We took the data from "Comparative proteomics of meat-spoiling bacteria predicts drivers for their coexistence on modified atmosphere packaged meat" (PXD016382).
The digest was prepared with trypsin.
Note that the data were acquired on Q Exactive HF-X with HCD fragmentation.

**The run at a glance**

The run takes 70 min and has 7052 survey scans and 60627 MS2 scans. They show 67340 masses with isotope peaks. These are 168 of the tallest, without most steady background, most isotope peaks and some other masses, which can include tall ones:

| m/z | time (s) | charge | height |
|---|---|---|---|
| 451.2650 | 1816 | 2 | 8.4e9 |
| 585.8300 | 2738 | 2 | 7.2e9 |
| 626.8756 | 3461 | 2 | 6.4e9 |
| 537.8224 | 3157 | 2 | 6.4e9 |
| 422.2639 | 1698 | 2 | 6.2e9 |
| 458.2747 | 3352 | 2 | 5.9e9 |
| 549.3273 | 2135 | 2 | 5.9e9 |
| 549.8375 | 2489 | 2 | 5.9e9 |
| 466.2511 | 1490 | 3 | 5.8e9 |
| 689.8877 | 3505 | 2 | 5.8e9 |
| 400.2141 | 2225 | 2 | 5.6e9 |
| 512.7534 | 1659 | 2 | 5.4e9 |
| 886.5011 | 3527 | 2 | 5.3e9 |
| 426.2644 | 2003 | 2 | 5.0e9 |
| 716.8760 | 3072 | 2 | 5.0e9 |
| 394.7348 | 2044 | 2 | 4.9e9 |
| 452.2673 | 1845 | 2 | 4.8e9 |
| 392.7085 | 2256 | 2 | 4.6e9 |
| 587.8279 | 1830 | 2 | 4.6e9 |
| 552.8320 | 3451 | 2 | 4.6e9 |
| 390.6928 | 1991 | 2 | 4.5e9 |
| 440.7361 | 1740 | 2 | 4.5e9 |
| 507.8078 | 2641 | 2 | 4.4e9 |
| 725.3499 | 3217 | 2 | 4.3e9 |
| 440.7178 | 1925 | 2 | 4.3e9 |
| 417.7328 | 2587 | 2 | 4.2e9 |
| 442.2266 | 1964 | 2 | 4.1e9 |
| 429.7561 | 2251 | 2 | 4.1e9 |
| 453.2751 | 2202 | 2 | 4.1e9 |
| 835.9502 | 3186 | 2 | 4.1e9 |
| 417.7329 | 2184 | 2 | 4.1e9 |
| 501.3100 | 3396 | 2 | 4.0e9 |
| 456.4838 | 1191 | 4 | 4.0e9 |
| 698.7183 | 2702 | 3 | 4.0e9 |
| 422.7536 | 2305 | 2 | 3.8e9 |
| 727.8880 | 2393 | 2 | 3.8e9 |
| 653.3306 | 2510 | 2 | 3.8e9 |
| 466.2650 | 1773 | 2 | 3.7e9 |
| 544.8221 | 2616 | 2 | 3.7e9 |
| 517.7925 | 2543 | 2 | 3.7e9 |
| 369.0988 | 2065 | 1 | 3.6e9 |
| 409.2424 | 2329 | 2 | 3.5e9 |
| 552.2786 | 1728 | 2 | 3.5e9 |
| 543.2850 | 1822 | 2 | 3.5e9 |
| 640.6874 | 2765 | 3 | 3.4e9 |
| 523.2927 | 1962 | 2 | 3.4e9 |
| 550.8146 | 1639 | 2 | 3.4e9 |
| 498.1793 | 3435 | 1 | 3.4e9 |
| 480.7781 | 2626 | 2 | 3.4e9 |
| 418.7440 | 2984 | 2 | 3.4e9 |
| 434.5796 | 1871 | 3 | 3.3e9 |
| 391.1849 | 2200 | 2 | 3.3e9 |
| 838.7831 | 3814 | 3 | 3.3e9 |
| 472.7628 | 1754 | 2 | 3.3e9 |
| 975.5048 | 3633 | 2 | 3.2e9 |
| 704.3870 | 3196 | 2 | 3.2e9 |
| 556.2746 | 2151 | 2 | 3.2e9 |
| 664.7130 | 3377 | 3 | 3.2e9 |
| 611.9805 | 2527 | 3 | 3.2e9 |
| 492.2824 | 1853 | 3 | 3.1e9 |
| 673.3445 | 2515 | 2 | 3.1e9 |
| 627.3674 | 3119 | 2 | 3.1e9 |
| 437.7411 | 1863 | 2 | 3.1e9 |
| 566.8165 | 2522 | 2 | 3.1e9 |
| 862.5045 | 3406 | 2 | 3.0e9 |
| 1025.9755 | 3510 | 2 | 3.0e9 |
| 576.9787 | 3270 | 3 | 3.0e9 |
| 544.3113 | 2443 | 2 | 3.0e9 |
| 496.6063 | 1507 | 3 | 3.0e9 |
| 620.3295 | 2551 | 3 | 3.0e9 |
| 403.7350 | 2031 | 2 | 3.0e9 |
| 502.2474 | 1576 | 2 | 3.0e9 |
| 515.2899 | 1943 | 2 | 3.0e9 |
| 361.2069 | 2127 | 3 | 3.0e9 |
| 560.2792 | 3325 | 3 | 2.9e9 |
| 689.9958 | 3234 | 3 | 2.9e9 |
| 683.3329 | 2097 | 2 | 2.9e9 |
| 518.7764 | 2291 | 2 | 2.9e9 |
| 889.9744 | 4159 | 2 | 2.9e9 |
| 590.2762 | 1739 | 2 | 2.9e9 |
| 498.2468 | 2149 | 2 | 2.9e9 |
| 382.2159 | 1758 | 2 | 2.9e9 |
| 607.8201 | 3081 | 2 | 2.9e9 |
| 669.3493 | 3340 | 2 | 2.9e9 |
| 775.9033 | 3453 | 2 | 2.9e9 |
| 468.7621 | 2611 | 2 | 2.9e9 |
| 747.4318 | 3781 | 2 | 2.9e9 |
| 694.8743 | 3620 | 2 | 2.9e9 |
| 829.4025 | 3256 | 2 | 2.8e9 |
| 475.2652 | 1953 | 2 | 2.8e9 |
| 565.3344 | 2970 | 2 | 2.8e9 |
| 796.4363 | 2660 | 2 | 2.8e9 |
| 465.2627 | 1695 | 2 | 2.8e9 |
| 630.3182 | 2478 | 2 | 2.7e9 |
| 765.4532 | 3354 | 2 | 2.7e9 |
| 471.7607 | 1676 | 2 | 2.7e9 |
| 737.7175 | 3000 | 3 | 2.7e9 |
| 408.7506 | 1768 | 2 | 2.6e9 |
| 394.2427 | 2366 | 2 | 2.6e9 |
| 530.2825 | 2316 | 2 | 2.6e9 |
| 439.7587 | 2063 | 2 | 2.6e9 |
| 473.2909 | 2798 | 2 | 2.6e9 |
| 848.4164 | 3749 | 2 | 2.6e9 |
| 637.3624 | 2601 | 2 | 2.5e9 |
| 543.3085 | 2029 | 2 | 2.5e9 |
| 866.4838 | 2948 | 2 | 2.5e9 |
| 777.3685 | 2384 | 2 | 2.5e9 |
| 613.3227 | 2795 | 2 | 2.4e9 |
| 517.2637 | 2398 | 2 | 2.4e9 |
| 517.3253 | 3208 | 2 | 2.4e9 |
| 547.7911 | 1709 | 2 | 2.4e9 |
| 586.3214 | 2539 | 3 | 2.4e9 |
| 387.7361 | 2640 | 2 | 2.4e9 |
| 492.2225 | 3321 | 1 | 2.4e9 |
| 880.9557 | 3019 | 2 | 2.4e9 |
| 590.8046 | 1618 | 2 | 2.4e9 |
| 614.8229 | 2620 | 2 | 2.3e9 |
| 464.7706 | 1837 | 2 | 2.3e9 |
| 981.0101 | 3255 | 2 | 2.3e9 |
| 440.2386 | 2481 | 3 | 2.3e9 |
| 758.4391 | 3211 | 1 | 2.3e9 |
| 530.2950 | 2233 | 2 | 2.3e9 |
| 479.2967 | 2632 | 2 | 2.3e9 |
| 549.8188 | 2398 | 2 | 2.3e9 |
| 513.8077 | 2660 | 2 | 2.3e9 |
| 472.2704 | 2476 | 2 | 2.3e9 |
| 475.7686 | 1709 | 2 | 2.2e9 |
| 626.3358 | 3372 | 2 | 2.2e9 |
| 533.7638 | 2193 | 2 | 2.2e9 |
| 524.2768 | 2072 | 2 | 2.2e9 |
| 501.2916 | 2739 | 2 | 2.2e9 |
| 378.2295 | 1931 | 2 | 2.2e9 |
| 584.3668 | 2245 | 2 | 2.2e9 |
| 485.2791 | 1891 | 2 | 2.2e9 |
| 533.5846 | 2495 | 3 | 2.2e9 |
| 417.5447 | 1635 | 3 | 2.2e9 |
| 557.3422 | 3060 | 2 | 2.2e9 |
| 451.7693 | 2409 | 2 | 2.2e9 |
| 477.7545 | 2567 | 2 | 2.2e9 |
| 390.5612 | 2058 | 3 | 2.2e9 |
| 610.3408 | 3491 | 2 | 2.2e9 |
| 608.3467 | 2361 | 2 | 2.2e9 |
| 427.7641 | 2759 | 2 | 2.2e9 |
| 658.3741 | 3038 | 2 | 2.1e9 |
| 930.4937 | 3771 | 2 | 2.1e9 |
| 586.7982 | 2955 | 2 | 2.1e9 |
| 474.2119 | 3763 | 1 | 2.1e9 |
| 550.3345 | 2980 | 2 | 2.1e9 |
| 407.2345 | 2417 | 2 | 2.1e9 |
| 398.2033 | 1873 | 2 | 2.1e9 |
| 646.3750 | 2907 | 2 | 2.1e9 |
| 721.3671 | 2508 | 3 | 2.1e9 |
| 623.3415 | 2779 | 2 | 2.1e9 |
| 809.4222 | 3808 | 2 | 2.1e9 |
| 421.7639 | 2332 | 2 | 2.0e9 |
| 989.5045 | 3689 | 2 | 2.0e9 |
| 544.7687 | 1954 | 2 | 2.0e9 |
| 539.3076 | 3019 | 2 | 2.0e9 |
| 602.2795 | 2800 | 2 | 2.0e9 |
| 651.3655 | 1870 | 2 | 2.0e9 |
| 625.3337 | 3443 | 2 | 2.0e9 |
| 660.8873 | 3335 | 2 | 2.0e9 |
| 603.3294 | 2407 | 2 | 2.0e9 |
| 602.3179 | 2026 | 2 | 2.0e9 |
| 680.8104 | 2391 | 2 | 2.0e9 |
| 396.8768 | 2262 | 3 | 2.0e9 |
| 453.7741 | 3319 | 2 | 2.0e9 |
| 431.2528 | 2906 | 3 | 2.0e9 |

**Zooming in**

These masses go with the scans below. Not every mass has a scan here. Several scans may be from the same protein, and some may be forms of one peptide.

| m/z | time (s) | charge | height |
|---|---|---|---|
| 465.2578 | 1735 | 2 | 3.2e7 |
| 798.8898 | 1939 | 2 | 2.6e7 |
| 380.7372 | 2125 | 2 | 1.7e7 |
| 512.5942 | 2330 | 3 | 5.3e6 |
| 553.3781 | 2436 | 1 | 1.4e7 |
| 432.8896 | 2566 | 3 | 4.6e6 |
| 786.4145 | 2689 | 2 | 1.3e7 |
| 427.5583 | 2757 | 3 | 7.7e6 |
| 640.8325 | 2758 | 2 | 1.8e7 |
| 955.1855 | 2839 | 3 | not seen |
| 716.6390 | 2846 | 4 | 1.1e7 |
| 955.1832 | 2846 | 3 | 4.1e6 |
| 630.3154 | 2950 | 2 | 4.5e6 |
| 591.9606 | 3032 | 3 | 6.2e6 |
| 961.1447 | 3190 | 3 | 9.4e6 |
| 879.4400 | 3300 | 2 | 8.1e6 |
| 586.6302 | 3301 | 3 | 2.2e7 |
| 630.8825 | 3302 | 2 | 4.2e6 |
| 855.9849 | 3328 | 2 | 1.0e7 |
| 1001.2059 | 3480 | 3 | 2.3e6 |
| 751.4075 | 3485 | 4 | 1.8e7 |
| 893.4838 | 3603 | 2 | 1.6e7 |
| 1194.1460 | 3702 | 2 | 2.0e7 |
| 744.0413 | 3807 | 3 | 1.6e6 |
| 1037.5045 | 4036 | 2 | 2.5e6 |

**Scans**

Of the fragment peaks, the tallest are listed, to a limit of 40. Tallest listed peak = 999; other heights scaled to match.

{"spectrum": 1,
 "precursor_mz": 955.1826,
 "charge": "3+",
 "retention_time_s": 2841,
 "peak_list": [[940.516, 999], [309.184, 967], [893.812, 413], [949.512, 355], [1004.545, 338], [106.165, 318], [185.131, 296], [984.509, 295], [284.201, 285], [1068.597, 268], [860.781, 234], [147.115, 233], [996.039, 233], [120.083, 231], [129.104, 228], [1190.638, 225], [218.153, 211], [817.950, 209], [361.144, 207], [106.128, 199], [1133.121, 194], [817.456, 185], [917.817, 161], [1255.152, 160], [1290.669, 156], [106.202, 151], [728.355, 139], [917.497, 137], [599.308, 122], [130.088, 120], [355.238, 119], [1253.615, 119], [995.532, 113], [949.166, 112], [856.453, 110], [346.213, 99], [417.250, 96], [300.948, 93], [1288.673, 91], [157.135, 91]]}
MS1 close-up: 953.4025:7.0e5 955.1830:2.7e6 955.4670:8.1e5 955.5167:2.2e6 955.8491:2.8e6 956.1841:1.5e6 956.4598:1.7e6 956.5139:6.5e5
What each peak is: [(147.115, "y1 +K"), (218.153, "y2 +A"), (346.213, "y4 +GA"), (417.250, "y5 +A"), (940.516, "y18++"), (1004.545, "y19++ +Q"), (1068.597, "y20++ +K"), (1133.121, "y21++ +E"), (1190.638, "y22++ +D"), (1255.152, "y23++ +E"), (1290.669, "y24++ +A"), (860.781, "y24+++"), (893.812, "y25+++ +V"), (185.131, "b2 +LA"), (284.201, "b3 +V"), (355.238, "b4 +A"), (599.308, "b6 +ED"), (728.355, "b7 +E"), (856.453, "b8 +K"), (984.509, "b9 +Q"), (129.104, "y1-H2O"), (130.088, "y1-NH3"), (995.532, "y19-H2O++"), (996.039, "y19-NH3++"), (157.135, "a2"), (949.512, "p-NH3+++")]
Candidate sequences: {"LAVAEDEKQPVAQIWGSRPEEIAGAAK": "fairly high"}

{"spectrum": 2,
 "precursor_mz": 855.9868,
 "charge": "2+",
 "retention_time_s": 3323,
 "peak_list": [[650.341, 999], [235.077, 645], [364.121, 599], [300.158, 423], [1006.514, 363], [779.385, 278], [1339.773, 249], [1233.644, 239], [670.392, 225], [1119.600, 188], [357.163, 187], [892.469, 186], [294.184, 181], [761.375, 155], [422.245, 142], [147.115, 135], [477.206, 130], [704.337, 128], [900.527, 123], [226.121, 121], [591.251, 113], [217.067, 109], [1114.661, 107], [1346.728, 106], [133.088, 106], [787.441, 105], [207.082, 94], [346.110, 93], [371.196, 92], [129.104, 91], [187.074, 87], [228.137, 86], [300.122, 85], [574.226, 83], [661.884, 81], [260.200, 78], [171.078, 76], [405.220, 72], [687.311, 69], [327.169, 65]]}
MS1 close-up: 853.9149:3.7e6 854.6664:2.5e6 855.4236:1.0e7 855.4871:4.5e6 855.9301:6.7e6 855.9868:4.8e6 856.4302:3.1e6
What each peak is: [(147.115, "y1 +K"), (260.200, "y2 +I"), (787.441, "y7"), (900.527, "y8 +I"), (1114.661, "y10 +TL"), (1339.773, "y12 +PQ"), (670.392, "y12++"), (187.074, "b2 +DA"), (300.158, "b3 +I"), (371.196, "b4 +A"), (129.104, "y1-H2O"), (661.884, "y12-NH3++"), (327.169, "int. PQT")]
Candidate sequences: {"DAIAPQTLIQINGDIK selected as M+1": "high"}

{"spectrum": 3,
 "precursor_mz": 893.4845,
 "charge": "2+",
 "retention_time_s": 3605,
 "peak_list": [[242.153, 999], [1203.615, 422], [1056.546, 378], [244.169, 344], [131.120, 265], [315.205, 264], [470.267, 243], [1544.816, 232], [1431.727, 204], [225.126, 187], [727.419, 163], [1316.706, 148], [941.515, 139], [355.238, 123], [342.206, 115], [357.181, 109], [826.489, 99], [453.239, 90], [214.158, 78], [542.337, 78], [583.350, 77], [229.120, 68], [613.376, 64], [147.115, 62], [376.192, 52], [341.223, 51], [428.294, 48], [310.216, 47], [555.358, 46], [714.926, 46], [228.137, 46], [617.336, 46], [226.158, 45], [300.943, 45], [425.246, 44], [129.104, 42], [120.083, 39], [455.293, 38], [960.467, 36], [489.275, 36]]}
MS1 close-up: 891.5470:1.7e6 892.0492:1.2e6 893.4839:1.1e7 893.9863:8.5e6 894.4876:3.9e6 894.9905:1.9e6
What each peak is: [(147.115, "y1 +K"), (244.169, "y2 +P"), (315.205, "y3 +A"), (428.294, "y4 +I"), (542.337, "y5 +N"), (613.376, "y6 +A"), (727.419, "y7 +N"), (826.489, "y8 +V"), (941.515, "y9 +D"), (1056.546, "y10 +D"), (1203.615, "y11 +F"), (1316.706, "y12 +L"), (1431.727, "y13 +D"), (1544.816, "y14 +L"), (242.153, "b2 +LQ"), (355.238, "b3 +L"), (470.267, "b4 +D"), (583.350, "b5 +L"), (129.104, "y1-H2O"), (226.158, "y2-H2O"), (225.126, "b2-NH3"), (453.239, "b4-NH3"), (214.158, "a2"), (555.358, "a5"), (228.137, "int. NI"), (229.120, "int. LD"), (342.206, "int. LDL"), (357.181, "int. QLD"), (376.192, "int. DLF"), (489.275, "int. LDLF"), (120.083, "immonium F")]
Candidate sequences: {"LQLDLFDDVNANIAPK": "high"}

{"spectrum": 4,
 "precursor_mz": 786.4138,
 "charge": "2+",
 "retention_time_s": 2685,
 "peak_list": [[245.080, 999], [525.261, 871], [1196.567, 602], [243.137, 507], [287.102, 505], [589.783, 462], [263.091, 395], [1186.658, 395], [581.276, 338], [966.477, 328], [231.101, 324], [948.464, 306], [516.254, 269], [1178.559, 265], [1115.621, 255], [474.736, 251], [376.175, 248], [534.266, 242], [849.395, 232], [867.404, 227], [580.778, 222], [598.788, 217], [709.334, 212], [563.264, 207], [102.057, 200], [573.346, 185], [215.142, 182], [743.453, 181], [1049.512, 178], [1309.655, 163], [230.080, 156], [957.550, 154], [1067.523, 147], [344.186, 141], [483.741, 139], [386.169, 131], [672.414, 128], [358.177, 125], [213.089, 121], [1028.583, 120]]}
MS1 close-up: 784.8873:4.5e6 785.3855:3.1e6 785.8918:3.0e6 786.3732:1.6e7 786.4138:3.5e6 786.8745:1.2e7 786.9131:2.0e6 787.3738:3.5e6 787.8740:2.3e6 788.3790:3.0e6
What each peak is: [(573.346, "y5"), (672.414, "y6 +V"), (743.453, "y7 +A"), (957.550, "y9 +DV"), (1028.583, "y10 +A"), (1115.621, "y11 +S"), (1186.658, "y12 +A"), (230.080, "b2 +DN"), (287.102, "b3 +G"), (386.169, "b4 +V"), (358.177, "a4")]
Candidate sequences: {"DNGVASADVAVANQLK": "high"}
Likely also present: EGGHTVGAGTVTEIED, 2+, precursor 786.37. Ions: y2 263.091, y3 376.175, b6 581.276, b8 709.334, b10 867.404, b11 966.477, b12 1067.523, b13 1196.567, b14 1309.655

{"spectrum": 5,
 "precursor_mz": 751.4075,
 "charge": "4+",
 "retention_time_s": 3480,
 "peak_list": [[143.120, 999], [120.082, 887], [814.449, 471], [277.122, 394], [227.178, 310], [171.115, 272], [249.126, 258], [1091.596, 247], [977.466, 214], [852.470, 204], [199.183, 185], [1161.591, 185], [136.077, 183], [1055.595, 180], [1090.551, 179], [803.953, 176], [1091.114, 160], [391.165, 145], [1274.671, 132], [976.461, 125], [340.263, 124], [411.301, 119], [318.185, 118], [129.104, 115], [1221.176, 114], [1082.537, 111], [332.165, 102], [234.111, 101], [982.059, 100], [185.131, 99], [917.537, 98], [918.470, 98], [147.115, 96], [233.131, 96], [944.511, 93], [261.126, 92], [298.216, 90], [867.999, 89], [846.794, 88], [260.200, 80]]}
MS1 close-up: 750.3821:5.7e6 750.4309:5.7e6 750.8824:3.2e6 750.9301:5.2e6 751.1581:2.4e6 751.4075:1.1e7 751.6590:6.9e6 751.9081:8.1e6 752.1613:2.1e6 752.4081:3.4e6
What each peak is: [(147.115, "y1 +K"), (260.200, "y2 +L"), (803.953, "y14++"), (867.999, "y15++ +K"), (917.537, "y16++ +V"), (982.059, "y17++ +E"), (1055.595, "y18++ +F"), (1091.114, "y19++ +A"), (1221.176, "y21++ +PY"), (814.449, "y21+++"), (852.470, "y22+++ +N"), (944.511, "y24+++ +FE"), (171.115, "b2 +GI"), (318.185, "b3 +F"), (129.104, "y1-H2O"), (143.120, "a2"), (185.131, "int. IA"), (199.183, "int. LL-CO"), (227.178, "int. LL"), (233.131, "int. PY-CO"), (249.126, "int. FE-CO"), (261.126, "int. PY"), (277.122, "int. FE"), (298.216, "int. IAL"), (332.165, "int. PYA"), (391.165, "int. FEN"), (411.301, "int. IALL"), (120.082, "immonium F"), (136.077, "immonium Y")]
Candidate sequences: {"GIFENPYAFEVKPQQHTLEESIALLK selected as M+1": "fairly high"}

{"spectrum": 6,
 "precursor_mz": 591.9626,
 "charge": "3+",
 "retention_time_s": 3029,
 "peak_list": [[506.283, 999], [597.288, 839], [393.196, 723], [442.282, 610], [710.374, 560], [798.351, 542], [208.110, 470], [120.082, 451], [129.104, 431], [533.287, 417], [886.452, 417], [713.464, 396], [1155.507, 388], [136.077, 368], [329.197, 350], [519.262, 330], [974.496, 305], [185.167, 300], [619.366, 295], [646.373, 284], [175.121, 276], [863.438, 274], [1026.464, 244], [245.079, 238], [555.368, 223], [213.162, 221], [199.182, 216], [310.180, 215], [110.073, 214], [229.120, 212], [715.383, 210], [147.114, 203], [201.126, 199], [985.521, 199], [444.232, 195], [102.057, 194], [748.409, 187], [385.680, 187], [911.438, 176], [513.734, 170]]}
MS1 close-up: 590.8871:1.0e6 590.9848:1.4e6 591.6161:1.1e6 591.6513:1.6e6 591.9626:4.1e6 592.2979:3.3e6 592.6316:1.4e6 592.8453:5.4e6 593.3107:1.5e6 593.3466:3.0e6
What each peak is: [(175.121, "y1 +R"), (393.196, "y3 +AM[Oxidation]"), (506.283, "y4 +L"), (619.366, "y5 +I"), (748.409, "y6 +E"), (863.438, "y7 +D"), (798.351, "b7"), (911.438, "b8 +I"), (1026.464, "b9 +D"), (513.734, "b9++"), (1155.507, "b10 +E"), (329.197, "y3-CH4SO"), (442.282, "y4-CH4SO"), (555.368, "y5-CH4SO"), (102.057, "immonium E"), (110.073, "immonium H"), (136.077, "immonium Y")]
Candidate sequences: {"APAHEEYIDEILAM[Oxidation]R": "high"}

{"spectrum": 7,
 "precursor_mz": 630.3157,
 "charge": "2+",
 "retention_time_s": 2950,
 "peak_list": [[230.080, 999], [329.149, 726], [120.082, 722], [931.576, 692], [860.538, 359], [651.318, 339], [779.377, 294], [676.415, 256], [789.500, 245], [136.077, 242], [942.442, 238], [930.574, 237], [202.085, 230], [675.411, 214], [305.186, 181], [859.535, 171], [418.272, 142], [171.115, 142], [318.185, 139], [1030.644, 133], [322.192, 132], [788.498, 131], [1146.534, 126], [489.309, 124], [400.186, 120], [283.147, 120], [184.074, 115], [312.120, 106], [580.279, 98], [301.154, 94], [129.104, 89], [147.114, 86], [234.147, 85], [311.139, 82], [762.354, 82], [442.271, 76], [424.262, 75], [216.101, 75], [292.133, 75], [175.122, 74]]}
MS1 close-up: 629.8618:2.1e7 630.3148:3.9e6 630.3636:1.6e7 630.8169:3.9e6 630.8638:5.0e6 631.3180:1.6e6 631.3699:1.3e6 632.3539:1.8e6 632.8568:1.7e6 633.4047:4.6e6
What each peak is: [(175.122, "y1 +R"), (322.192, "y2 +F"), (580.279, "y4 +EE"), (651.318, "y5 +A"), (779.377, "y6 +Q"), (942.442, "y7 +Y"), (1146.534, "y9 +GF"), (171.115, "b2 +LG"), (318.185, "b3 +F"), (762.354, "y6-NH3"), (120.082, "immonium F"), (136.077, "immonium Y")]
Candidate sequences: {"LGFYQAEEFR": "high"}
Likely also present: NDVAALSVAIASK, 2+, precursor 629.86. Ions: y1 147.114, b2 230.080, y2 234.147, y3 305.186, b3 329.149, b4 400.186, y4 418.272, y5 489.309, y7 675.411, y8 788.498, y9 859.535, y10 930.574

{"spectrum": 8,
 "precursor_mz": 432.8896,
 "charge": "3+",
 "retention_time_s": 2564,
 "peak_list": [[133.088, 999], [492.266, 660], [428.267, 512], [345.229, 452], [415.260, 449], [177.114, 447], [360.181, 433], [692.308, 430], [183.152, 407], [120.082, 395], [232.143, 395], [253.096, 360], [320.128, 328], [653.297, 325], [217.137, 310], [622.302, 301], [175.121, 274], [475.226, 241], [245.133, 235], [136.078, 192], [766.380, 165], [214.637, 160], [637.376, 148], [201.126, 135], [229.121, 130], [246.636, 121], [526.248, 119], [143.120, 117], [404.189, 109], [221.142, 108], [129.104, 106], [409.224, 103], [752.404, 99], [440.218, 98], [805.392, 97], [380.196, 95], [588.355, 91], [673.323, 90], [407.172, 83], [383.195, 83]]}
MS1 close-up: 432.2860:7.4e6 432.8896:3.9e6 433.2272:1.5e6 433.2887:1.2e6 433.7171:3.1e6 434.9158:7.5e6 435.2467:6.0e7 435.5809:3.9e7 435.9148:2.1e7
What each peak is: [(175.121, "y1 +R"), (232.143, "y2 +G"), (345.229, "y3 +I"), (492.266, "y4 +M[Oxidation]"), (246.636, "y4++"), (253.096, "b2 +DH"), (407.172, "b4 +PG"), (692.308, "b7 +IDG"), (805.392, "b8 +I"), (428.267, "y4-CH4SO"), (214.637, "y4-CH4SO++"), (380.196, "y7-H2O++"), (383.195, "int. PGID"), (440.218, "int. PGIDG")]
Candidate sequences: {"DHPGIDGIM[Oxidation]IGR": "high"}

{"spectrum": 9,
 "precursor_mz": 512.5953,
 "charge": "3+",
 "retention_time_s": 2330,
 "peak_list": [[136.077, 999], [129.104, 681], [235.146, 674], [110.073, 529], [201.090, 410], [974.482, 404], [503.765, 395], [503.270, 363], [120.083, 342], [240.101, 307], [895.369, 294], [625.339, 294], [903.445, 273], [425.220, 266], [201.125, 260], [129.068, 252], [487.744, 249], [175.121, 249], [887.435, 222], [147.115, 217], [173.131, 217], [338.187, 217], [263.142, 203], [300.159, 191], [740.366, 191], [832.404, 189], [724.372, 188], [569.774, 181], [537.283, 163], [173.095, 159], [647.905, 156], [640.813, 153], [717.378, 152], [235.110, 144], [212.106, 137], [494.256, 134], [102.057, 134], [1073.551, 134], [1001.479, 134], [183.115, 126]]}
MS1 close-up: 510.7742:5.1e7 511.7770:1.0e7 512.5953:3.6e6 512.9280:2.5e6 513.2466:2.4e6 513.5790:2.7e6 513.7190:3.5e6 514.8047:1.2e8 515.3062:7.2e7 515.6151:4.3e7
What each peak is: [(175.121, "y1 +R"), (338.187, "y2 +Y"), (717.378, "y5 +EHI"), (832.404, "y6 +D"), (903.445, "y7 +A"), (974.482, "y8 +A"), (487.744, "y8++"), (1073.551, "y9 +V"), (537.283, "y9++"), (263.142, "b2 +VY"), (235.146, "a2"), (173.095, "int. AE-CO"), (201.090, "int. AE"), (235.110, "int. YA"), (300.159, "int. AEV"), (102.057, "immonium E"), (110.073, "immonium H"), (136.077, "immonium Y")]
Candidate sequences: {"VYAEVAADEHIYR": "high"}

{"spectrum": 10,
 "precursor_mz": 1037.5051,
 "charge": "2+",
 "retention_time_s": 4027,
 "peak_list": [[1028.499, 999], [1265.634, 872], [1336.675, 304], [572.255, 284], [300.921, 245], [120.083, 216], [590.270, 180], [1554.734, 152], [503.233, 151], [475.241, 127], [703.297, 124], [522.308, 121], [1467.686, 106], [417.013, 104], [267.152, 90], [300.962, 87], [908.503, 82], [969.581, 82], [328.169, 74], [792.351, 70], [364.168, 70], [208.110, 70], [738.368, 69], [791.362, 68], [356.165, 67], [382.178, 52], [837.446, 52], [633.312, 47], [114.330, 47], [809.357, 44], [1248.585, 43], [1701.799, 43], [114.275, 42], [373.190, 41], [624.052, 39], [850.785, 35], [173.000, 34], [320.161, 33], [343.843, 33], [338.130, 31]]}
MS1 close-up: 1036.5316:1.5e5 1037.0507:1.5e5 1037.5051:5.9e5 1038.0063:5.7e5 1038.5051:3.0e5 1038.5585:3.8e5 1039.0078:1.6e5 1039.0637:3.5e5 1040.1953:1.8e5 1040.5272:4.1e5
What each peak is: [(522.308, "y4"), (738.368, "y6 +TD"), (837.446, "y7 +V"), (1265.634, "y11"), (633.312, "y11++"), (1336.675, "y12 +A"), (1467.686, "y13 +M"), (1554.734, "y14 +S"), (1701.799, "y15 +F"), (373.190, "b3 +QPF"), (809.357, "b7"), (1248.585, "y11-NH3"), (208.110, "b2-H2O"), (356.165, "b3-NH3"), (503.233, "b4-NH3"), (590.270, "b5-NH3"), (791.362, "b7-H2O"), (792.351, "b7-NH3"), (1028.499, "p-H2O++"), (364.168, "int. FFS-H2O"), (382.178, "int. FFS"), (120.083, "immonium F")]
Candidate sequences: {"QPFFSMAPMEAVTDTVFR": "fairly high"}

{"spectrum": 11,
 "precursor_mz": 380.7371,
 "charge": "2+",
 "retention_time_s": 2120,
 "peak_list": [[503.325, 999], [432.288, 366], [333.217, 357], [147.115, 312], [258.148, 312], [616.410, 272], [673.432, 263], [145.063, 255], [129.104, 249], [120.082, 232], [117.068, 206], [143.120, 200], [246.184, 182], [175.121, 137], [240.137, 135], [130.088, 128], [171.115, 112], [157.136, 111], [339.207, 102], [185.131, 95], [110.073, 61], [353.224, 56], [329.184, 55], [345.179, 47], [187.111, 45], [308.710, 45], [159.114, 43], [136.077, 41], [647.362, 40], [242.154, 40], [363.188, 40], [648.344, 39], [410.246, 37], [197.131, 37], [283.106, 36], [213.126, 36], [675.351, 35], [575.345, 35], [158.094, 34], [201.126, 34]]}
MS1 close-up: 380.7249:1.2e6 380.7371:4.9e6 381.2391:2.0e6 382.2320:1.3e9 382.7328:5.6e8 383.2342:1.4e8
What each peak is: [(147.115, "y1 +K"), (246.184, "y2 +V"), (333.217, "y3 +S"), (432.288, "y4 +V"), (503.325, "y5 +A"), (616.410, "y6 +L"), (308.710, "y6++"), (673.432, "y7 +G"), (145.063, "b2 +SG"), (258.148, "b3 +L"), (329.184, "b4 +A"), (129.104, "y1-H2O"), (130.088, "y1-NH3"), (240.137, "b3-H2O"), (410.246, "b5-H2O"), (117.068, "a2"), (143.120, "int. GL-CO"), (157.136, "int. LA-CO"), (159.114, "int. VS-CO"), (171.115, "int. GL"), (185.131, "int. LA"), (187.111, "int. VS"), (242.154, "int. GLA")]
Candidate sequences: {"SGLAVSVK": "high"}

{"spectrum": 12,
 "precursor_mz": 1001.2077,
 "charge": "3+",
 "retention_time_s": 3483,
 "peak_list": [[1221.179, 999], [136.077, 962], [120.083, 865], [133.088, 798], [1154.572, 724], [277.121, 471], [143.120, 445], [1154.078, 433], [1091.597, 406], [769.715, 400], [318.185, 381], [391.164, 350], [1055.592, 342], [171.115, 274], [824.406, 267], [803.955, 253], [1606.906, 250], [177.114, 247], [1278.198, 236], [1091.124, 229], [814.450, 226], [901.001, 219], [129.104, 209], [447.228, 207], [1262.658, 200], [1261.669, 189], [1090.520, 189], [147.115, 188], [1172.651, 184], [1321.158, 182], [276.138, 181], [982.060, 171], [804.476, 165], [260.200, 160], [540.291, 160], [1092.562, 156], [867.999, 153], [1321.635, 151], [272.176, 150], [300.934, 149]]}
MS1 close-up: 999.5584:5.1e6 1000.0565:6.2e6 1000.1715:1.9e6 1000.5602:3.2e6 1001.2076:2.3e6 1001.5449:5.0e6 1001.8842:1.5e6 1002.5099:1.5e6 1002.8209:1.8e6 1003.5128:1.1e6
What each peak is: [(147.115, "y1 +K"), (260.200, "y2 +L"), (1606.906, "y14"), (803.955, "y14++"), (867.999, "y15++ +K"), (982.060, "y17++ +EV"), (1055.592, "y18++ +F"), (1091.124, "y19++ +A"), (1172.651, "y20++ +Y"), (1221.179, "y21++ +P"), (1278.198, "y22++ +N"), (171.115, "b2 +GI"), (318.185, "b3 +F"), (447.228, "b4 +E"), (129.104, "y1-H2O"), (143.120, "a2"), (277.121, "int. FE"), (391.164, "int. FEN"), (120.083, "immonium F"), (136.077, "immonium Y")]
Candidate sequences: {"GIFENPYAFEVKPQQHTLEESIALLK": "fairly high"}

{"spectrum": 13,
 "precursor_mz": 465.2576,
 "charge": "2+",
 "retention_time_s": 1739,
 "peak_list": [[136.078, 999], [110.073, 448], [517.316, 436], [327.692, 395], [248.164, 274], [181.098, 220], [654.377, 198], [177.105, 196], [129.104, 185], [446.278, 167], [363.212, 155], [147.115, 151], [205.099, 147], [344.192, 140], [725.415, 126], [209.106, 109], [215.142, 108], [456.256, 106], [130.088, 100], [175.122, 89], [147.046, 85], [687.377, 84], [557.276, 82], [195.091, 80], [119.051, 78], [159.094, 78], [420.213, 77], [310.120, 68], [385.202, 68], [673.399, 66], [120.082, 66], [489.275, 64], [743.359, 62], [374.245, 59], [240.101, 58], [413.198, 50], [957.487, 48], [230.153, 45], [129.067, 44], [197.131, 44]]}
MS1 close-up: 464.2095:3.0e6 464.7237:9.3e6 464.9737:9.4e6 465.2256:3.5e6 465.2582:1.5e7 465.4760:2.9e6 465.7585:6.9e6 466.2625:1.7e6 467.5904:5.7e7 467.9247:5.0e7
What each peak is: [(175.122, "y1 +R"), (446.278, "y4 +SAL"), (517.316, "y5 +A"), (654.377, "y6 +H"), (327.692, "y6++"), (725.415, "y7 +A"), (363.212, "y7++"), (205.099, "b2 +GF"), (413.198, "b4 +AH"), (177.105, "a2"), (385.202, "a4"), (456.256, "p-H2O++"), (209.106, "int. AH"), (110.073, "immonium H"), (120.082, "immonium F")]
Candidate sequences: {"GFAHASALR": "high"}

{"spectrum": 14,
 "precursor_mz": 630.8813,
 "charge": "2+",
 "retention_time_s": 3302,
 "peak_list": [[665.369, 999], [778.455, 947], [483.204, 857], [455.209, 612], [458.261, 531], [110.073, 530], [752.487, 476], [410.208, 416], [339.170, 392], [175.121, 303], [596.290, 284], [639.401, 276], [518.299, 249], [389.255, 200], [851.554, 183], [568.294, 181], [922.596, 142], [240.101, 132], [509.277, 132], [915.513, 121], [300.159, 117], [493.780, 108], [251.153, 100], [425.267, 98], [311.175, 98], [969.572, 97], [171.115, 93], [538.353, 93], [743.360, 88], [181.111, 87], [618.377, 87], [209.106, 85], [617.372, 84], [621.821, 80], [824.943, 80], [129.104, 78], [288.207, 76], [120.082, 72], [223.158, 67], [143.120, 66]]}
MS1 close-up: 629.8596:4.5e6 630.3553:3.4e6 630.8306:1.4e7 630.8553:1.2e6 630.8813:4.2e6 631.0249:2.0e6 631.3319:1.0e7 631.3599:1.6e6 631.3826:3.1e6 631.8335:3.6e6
What each peak is: [(175.121, "y1 +R"), (288.207, "y2 +L"), (425.267, "y3 +H"), (538.353, "y4 +I"), (639.401, "y5 +T"), (752.487, "y6 +L"), (851.554, "y7 +V"), (922.596, "y8 +A"), (240.101, "b2 +[Gln->pyro-Glu]-QQ"), (339.170, "b3 +V"), (410.208, "b4 +A"), (509.277, "b5 +V"), (311.175, "a3"), (110.073, "immonium H")]
Candidate sequences: {"[Gln->pyro-Glu]-QQVAVLTIHLR": "high"}

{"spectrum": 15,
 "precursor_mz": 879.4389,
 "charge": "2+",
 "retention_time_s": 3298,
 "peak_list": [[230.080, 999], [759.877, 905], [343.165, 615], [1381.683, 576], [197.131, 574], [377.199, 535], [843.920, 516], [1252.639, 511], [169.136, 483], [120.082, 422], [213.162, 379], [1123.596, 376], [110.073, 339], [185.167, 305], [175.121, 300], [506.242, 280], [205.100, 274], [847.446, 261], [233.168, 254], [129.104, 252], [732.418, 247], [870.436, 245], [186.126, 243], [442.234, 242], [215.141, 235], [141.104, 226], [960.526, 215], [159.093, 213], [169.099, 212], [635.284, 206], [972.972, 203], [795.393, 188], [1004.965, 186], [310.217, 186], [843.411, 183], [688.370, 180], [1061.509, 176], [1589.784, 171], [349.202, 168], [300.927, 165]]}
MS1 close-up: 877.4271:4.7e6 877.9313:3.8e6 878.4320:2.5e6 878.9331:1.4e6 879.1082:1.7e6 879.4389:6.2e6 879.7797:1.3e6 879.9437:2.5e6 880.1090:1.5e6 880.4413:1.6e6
Relative to scan 6, this peptide measures about 16.00 Da lighter. Shared peaks include scan 6's y1. Moved by the same mass: scan 6's y6 to 732.418, y7 to 847.446.
What each peak is: [(175.121, "y1 +R"), (732.418, "y6"), (847.446, "y7 +D"), (960.526, "y8 +I"), (1123.596, "y9 +Y"), (1252.639, "y10 +E"), (759.877, "y12++ +HE"), (1589.784, "y13 +A"), (795.393, "y13++"), (843.920, "y14++ +P"), (169.099, "b2 +AP"), (377.199, "b4 +AH"), (506.242, "b5 +E"), (635.284, "b6 +E"), (1381.683, "b12"), (141.104, "a2"), (349.202, "a4"), (870.436, "p-H2O++"), (110.073, "immonium H")]
Candidate sequences: {"APAHEEYIDEILAMR": "high"}

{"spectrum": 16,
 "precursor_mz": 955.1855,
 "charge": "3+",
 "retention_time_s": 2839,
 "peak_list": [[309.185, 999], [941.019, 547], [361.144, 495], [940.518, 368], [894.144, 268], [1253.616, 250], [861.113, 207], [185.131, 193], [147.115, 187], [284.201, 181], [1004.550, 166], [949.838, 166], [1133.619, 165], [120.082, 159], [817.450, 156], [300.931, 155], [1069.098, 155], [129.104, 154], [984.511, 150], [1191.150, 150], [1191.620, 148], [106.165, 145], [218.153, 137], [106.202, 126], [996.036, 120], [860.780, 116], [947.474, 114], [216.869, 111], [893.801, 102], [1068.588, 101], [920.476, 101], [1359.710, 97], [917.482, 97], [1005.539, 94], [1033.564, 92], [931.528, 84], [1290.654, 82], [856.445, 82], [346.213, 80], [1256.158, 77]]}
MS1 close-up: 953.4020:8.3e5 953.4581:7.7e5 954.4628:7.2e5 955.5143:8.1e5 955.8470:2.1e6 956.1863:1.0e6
The same precursor as scan 1 and at about the same time. Shared peaks include scan 1's b9, y1, y2, y4, y18++, y19++, y20++ and y24+++.
What each peak is: [(147.115, "y1 +K"), (218.153, "y2 +A"), (346.213, "y4 +GA"), (940.518, "y18++"), (1004.550, "y19++ +Q"), (1068.588, "y20++ +K"), (860.780, "y24+++"), (917.482, "y26+++ +AV"), (185.131, "b2 +LA"), (284.201, "b3 +V"), (856.445, "b8"), (984.511, "b9 +Q"), (129.104, "y1-H2O"), (996.036, "y19-NH3++"), (861.113, "y24+++ 13C"), (941.019, "y18++ 13C"), (1069.098, "y20++ 13C")]
Candidate sequences: {"LAVAEDEKQPVAQIWGSRPEEIAGAAK": "fairly high"}

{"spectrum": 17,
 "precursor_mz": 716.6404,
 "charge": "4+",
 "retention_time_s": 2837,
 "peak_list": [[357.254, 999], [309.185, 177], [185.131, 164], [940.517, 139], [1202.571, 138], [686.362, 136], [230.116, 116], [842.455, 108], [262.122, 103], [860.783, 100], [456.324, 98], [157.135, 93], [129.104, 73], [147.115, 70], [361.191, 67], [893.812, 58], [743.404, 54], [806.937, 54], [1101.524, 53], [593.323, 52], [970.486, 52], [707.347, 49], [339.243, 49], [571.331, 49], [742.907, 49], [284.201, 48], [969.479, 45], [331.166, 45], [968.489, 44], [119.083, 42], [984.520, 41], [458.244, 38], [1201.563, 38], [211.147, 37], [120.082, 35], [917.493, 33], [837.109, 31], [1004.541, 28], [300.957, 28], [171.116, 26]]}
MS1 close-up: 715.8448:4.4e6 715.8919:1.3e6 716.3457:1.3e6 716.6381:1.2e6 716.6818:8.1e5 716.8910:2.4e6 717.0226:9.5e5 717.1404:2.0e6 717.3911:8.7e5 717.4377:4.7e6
Same neutral mass as scan 16, at another charge and at about the same time. The peaks in common include that scan's b2, b3, b9, y1, y18++, y19++, y24+++ and y26+++.
What each peak is: [(147.115, "y1 +K"), (593.323, "y12++"), (686.362, "y13++ +W"), (742.907, "y14++ +I"), (806.937, "y15++ +Q"), (842.455, "y16++ +A"), (940.517, "y18++ +PV"), (1004.541, "y19++ +Q"), (837.109, "y23+++"), (860.783, "y24+++ +A"), (893.812, "y25+++ +V"), (917.493, "y26+++ +A"), (185.131, "b2 +LA"), (284.201, "b3 +V"), (984.520, "b9"), (129.104, "y1-H2O"), (157.135, "a2"), (743.404, "y14++ 13C")]
Candidate sequences: {"LAVAEDEKQPVAQIWGSRPEEIAGAAK": "fairly high"}

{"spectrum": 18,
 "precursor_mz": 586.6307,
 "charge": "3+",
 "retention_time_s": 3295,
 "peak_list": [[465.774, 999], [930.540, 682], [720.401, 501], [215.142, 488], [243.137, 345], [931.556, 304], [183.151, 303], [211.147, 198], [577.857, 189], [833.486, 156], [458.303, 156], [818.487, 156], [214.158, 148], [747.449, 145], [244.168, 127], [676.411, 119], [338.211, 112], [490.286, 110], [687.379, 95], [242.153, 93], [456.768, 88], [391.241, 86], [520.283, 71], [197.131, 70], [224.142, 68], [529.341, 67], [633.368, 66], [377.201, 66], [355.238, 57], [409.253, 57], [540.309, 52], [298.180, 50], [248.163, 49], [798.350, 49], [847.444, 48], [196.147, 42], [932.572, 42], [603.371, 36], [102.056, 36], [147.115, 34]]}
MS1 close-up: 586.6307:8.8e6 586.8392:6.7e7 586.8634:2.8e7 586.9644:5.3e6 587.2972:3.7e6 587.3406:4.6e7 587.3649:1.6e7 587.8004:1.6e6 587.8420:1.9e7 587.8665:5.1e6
Against scan 6, this peptide measures about 16.00 Da lighter. The peaks in common include that scan's b7. Shifted by that mass: scan 6's y3 to 377.201, y4 to 490.286, y5 to 603.371, y7 to 847.444.
What each peak is: [(377.201, "y3 +AMR"), (490.286, "y4 +L"), (603.371, "y5 +I"), (847.444, "y7 +DE"), (798.350, "b7"), (102.056, "immonium E")]
Candidate sequences: {"APAHEEYIDEILAMR": "fairly high"}
Likely also present: IEPLSIEFPK, 2+, precursor 586.84. Ions: y1 147.115, b2 243.137, y2 244.168, y3 391.241, y4 520.283, b5 540.309, y5 633.368, y6 720.401, y7 833.486, y8 930.540

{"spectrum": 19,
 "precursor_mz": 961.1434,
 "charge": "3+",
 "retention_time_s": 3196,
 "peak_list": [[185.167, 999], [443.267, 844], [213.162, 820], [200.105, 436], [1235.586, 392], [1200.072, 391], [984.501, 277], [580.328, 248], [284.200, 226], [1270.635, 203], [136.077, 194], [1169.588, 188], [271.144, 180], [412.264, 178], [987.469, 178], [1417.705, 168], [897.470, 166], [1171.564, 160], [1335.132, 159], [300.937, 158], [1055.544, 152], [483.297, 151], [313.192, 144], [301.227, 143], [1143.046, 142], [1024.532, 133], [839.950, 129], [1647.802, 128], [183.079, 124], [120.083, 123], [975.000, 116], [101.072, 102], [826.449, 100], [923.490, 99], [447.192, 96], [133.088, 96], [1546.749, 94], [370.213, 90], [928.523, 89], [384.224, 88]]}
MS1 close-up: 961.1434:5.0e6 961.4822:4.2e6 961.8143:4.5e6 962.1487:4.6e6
What each peak is: [(443.267, "y4"), (580.328, "y5 +H"), (897.470, "y8 +SMV"), (984.501, "y9 +S"), (1055.544, "y10 +A"), (1169.588, "y11 +N"), (1270.635, "y12 +T"), (1417.705, "y13 +F"), (1546.749, "y14 +E"), (1647.802, "y15 +T"), (987.469, "y17++ +YY"), (1143.046, "y20++ +PDV"), (1171.564, "y21++ +G"), (1200.072, "y22++ +G"), (1235.586, "y23++ +A"), (1335.132, "y25++ +AQ"), (213.162, "b2 +VI"), (284.200, "b3 +A"), (412.264, "b4 +Q"), (483.297, "b5 +A"), (185.167, "a2"), (200.105, "int. AQ"), (271.144, "int. AQA"), (313.192, "int. IAQ"), (101.072, "immonium Q"), (120.083, "immonium F"), (136.077, "immonium Y")]
Candidate sequences: {"VIAQAGGPDVYYTEFTNASSMVHPQAK": "high"}

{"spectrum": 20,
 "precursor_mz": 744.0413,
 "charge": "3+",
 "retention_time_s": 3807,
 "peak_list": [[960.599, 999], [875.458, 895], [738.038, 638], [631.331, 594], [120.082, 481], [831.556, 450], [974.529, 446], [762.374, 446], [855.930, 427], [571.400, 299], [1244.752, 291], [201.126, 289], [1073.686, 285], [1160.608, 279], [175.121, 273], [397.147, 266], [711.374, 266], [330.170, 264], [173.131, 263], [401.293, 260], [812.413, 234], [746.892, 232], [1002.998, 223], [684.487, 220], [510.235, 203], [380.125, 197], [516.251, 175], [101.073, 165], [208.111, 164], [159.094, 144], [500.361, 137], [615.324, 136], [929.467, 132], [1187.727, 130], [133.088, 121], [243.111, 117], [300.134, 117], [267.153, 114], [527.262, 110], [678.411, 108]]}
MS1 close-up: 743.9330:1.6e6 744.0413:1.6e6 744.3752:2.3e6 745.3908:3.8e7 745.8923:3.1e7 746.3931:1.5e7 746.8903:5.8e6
What each peak is: [(175.121, "y1 +R"), (678.411, "y5"), (711.374, "y12++"), (746.892, "y13++ +A"), (812.413, "y14++ +M"), (855.930, "y15++ +S"), (929.467, "y16++ +F"), (1002.998, "y17++ +F"), (208.111, "b2-H2O"), (101.073, "a1"), (738.038, "p-H2O+++"), (120.082, "immonium F")]
Candidate sequences: {"QPFFSMAPMEAVTDTVFRR": "fairly high"}
Likely also present: GGQGNIEFLAVLIR, 2+, precursor 743.93. Ions: b3 243.111, b4 300.134, y3 401.293, y4 500.361, b6 527.262, y5 571.400, y6 684.487, y7 831.556, y8 960.599, y9 1073.686, y10 1187.727, y11 1244.752

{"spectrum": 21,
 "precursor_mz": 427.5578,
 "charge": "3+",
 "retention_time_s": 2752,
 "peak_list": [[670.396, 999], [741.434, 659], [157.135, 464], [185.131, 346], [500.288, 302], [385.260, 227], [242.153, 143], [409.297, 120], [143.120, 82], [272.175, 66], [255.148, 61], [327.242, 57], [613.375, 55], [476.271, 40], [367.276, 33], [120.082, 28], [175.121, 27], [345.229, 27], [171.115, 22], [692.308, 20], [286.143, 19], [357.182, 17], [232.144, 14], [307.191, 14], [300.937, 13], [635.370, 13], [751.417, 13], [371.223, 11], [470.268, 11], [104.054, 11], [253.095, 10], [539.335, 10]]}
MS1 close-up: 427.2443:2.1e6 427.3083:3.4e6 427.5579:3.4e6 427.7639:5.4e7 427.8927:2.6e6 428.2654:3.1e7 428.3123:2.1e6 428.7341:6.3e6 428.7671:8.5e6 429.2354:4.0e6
Compared with scan 8, the neutral mass is about 16.00 Da lighter. Shared peaks include that scan's b2, b7, y1, y2 and y3. Moved by the same mass: scan 8's y4 to 476.271.
What each peak is: [(175.121, "y1 +R"), (232.144, "y2 +G"), (345.229, "y3 +I"), (476.271, "y4 +M"), (253.095, "b2 +DH"), (692.308, "b7"), (104.054, "immonium M")]
Candidate sequences: {"DHPGIDGIMIGR": "fairly high"}
Likely also present: IAGIDLPR, 2+, precursor 427.76. Ions: b2 185.131, b3 242.153, y2 272.175, y3 385.260, b5 470.268, y4 500.288, y5 613.375, y6 670.396, y7 741.434

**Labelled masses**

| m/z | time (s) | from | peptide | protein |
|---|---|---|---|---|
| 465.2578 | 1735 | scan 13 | GFAHASALR | tRNA-dihydrouridine synthase (A0ABS7V3Z0) |
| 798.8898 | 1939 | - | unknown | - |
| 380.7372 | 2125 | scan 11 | SGLAVSVK | tRNA-dihydrouridine synthase (A0ABS7V3Z0) |
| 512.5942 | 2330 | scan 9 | VYAEVAADEHIYR | tRNA-dihydrouridine synthase (A0ABS7V3Z0) |
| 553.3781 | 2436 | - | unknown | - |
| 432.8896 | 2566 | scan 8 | DHPGIDGIM[Oxidation]IGR | tRNA-dihydrouridine synthase (A0ABS7V3Z0) |
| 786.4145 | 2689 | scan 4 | DNGVASADVAVANQLK | tRNA-dihydrouridine synthase (A0ABS7V3Z0) |
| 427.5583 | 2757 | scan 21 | DHPGIDGIMIGR | tRNA-dihydrouridine synthase (A0ABS7V3Z0) |
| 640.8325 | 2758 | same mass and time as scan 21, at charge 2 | DHPGIDGIMIGR | tRNA-dihydrouridine synthase (A0ABS7V3Z0) |
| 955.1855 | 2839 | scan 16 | LAVAEDEKQPVAQIWGSRPEEIAGAAK | tRNA-dihydrouridine synthase (A0ABS7V3Z0) |
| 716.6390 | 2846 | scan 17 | LAVAEDEKQPVAQIWGSRPEEIAGAAK | tRNA-dihydrouridine synthase (A0ABS7V3Z0) |
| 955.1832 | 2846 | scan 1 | LAVAEDEKQPVAQIWGSRPEEIAGAAK | tRNA-dihydrouridine synthase (A0ABS7V3Z0) |
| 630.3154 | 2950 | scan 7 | LGFYQAEEFR | tRNA-dihydrouridine synthase (A0ABS7V3Z0) |
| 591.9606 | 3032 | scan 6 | APAHEEYIDEILAM[Oxidation]R | tRNA-dihydrouridine synthase (A0ABS7V3Z0) |
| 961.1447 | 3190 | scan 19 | VIAQAGGPDVYYTEFTNASSMVHPQAK | tRNA-dihydrouridine synthase (A0ABS7V3Z0) |
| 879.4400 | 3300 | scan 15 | APAHEEYIDEILAMR | tRNA-dihydrouridine synthase (A0ABS7V3Z0) |
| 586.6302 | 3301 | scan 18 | APAHEEYIDEILAMR | tRNA-dihydrouridine synthase (A0ABS7V3Z0) |
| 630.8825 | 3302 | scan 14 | [Gln->pyro-Glu]-QQVAVLTIHLR | tRNA-dihydrouridine synthase (A0ABS7V3Z0) |
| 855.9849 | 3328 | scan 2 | DAIAPQTLIQINGDIK selected as M+1 | tRNA-dihydrouridine synthase (A0ABS7V3Z0) |
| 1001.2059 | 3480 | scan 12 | GIFENPYAFEVKPQQHTLEESIALLK | tRNA-dihydrouridine synthase (A0ABS7V3Z0) |
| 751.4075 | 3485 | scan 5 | GIFENPYAFEVKPQQHTLEESIALLK selected as M+1 | tRNA-dihydrouridine synthase (A0ABS7V3Z0) |
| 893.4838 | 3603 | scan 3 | LQLDLFDDVNANIAPK | tRNA-dihydrouridine synthase (A0ABS7V3Z0) |
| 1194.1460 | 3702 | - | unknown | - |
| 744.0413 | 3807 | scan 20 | QPFFSMAPMEAVTDTVFRR | tRNA-dihydrouridine synthase (A0ABS7V3Z0) |
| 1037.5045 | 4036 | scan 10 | QPFFSMAPMEAVTDTVFR | tRNA-dihydrouridine synthase (A0ABS7V3Z0) |

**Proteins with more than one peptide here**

- Scans 1, 2, 3, 4, 5, 6, 7, 8, 9, 10, 11, 12, 13, 14, 15, 16, 17, 18, 19, 20 and 21: 15 peptides of tRNA-dihydrouridine synthase (KIJ07_06425, A0ABS7V3Z0). These scans cover residues 28-73, 80-106, 153-160, 163-172, 181-191, 199-229, 240-293, 308-316 and 339-367 of its 376 residues.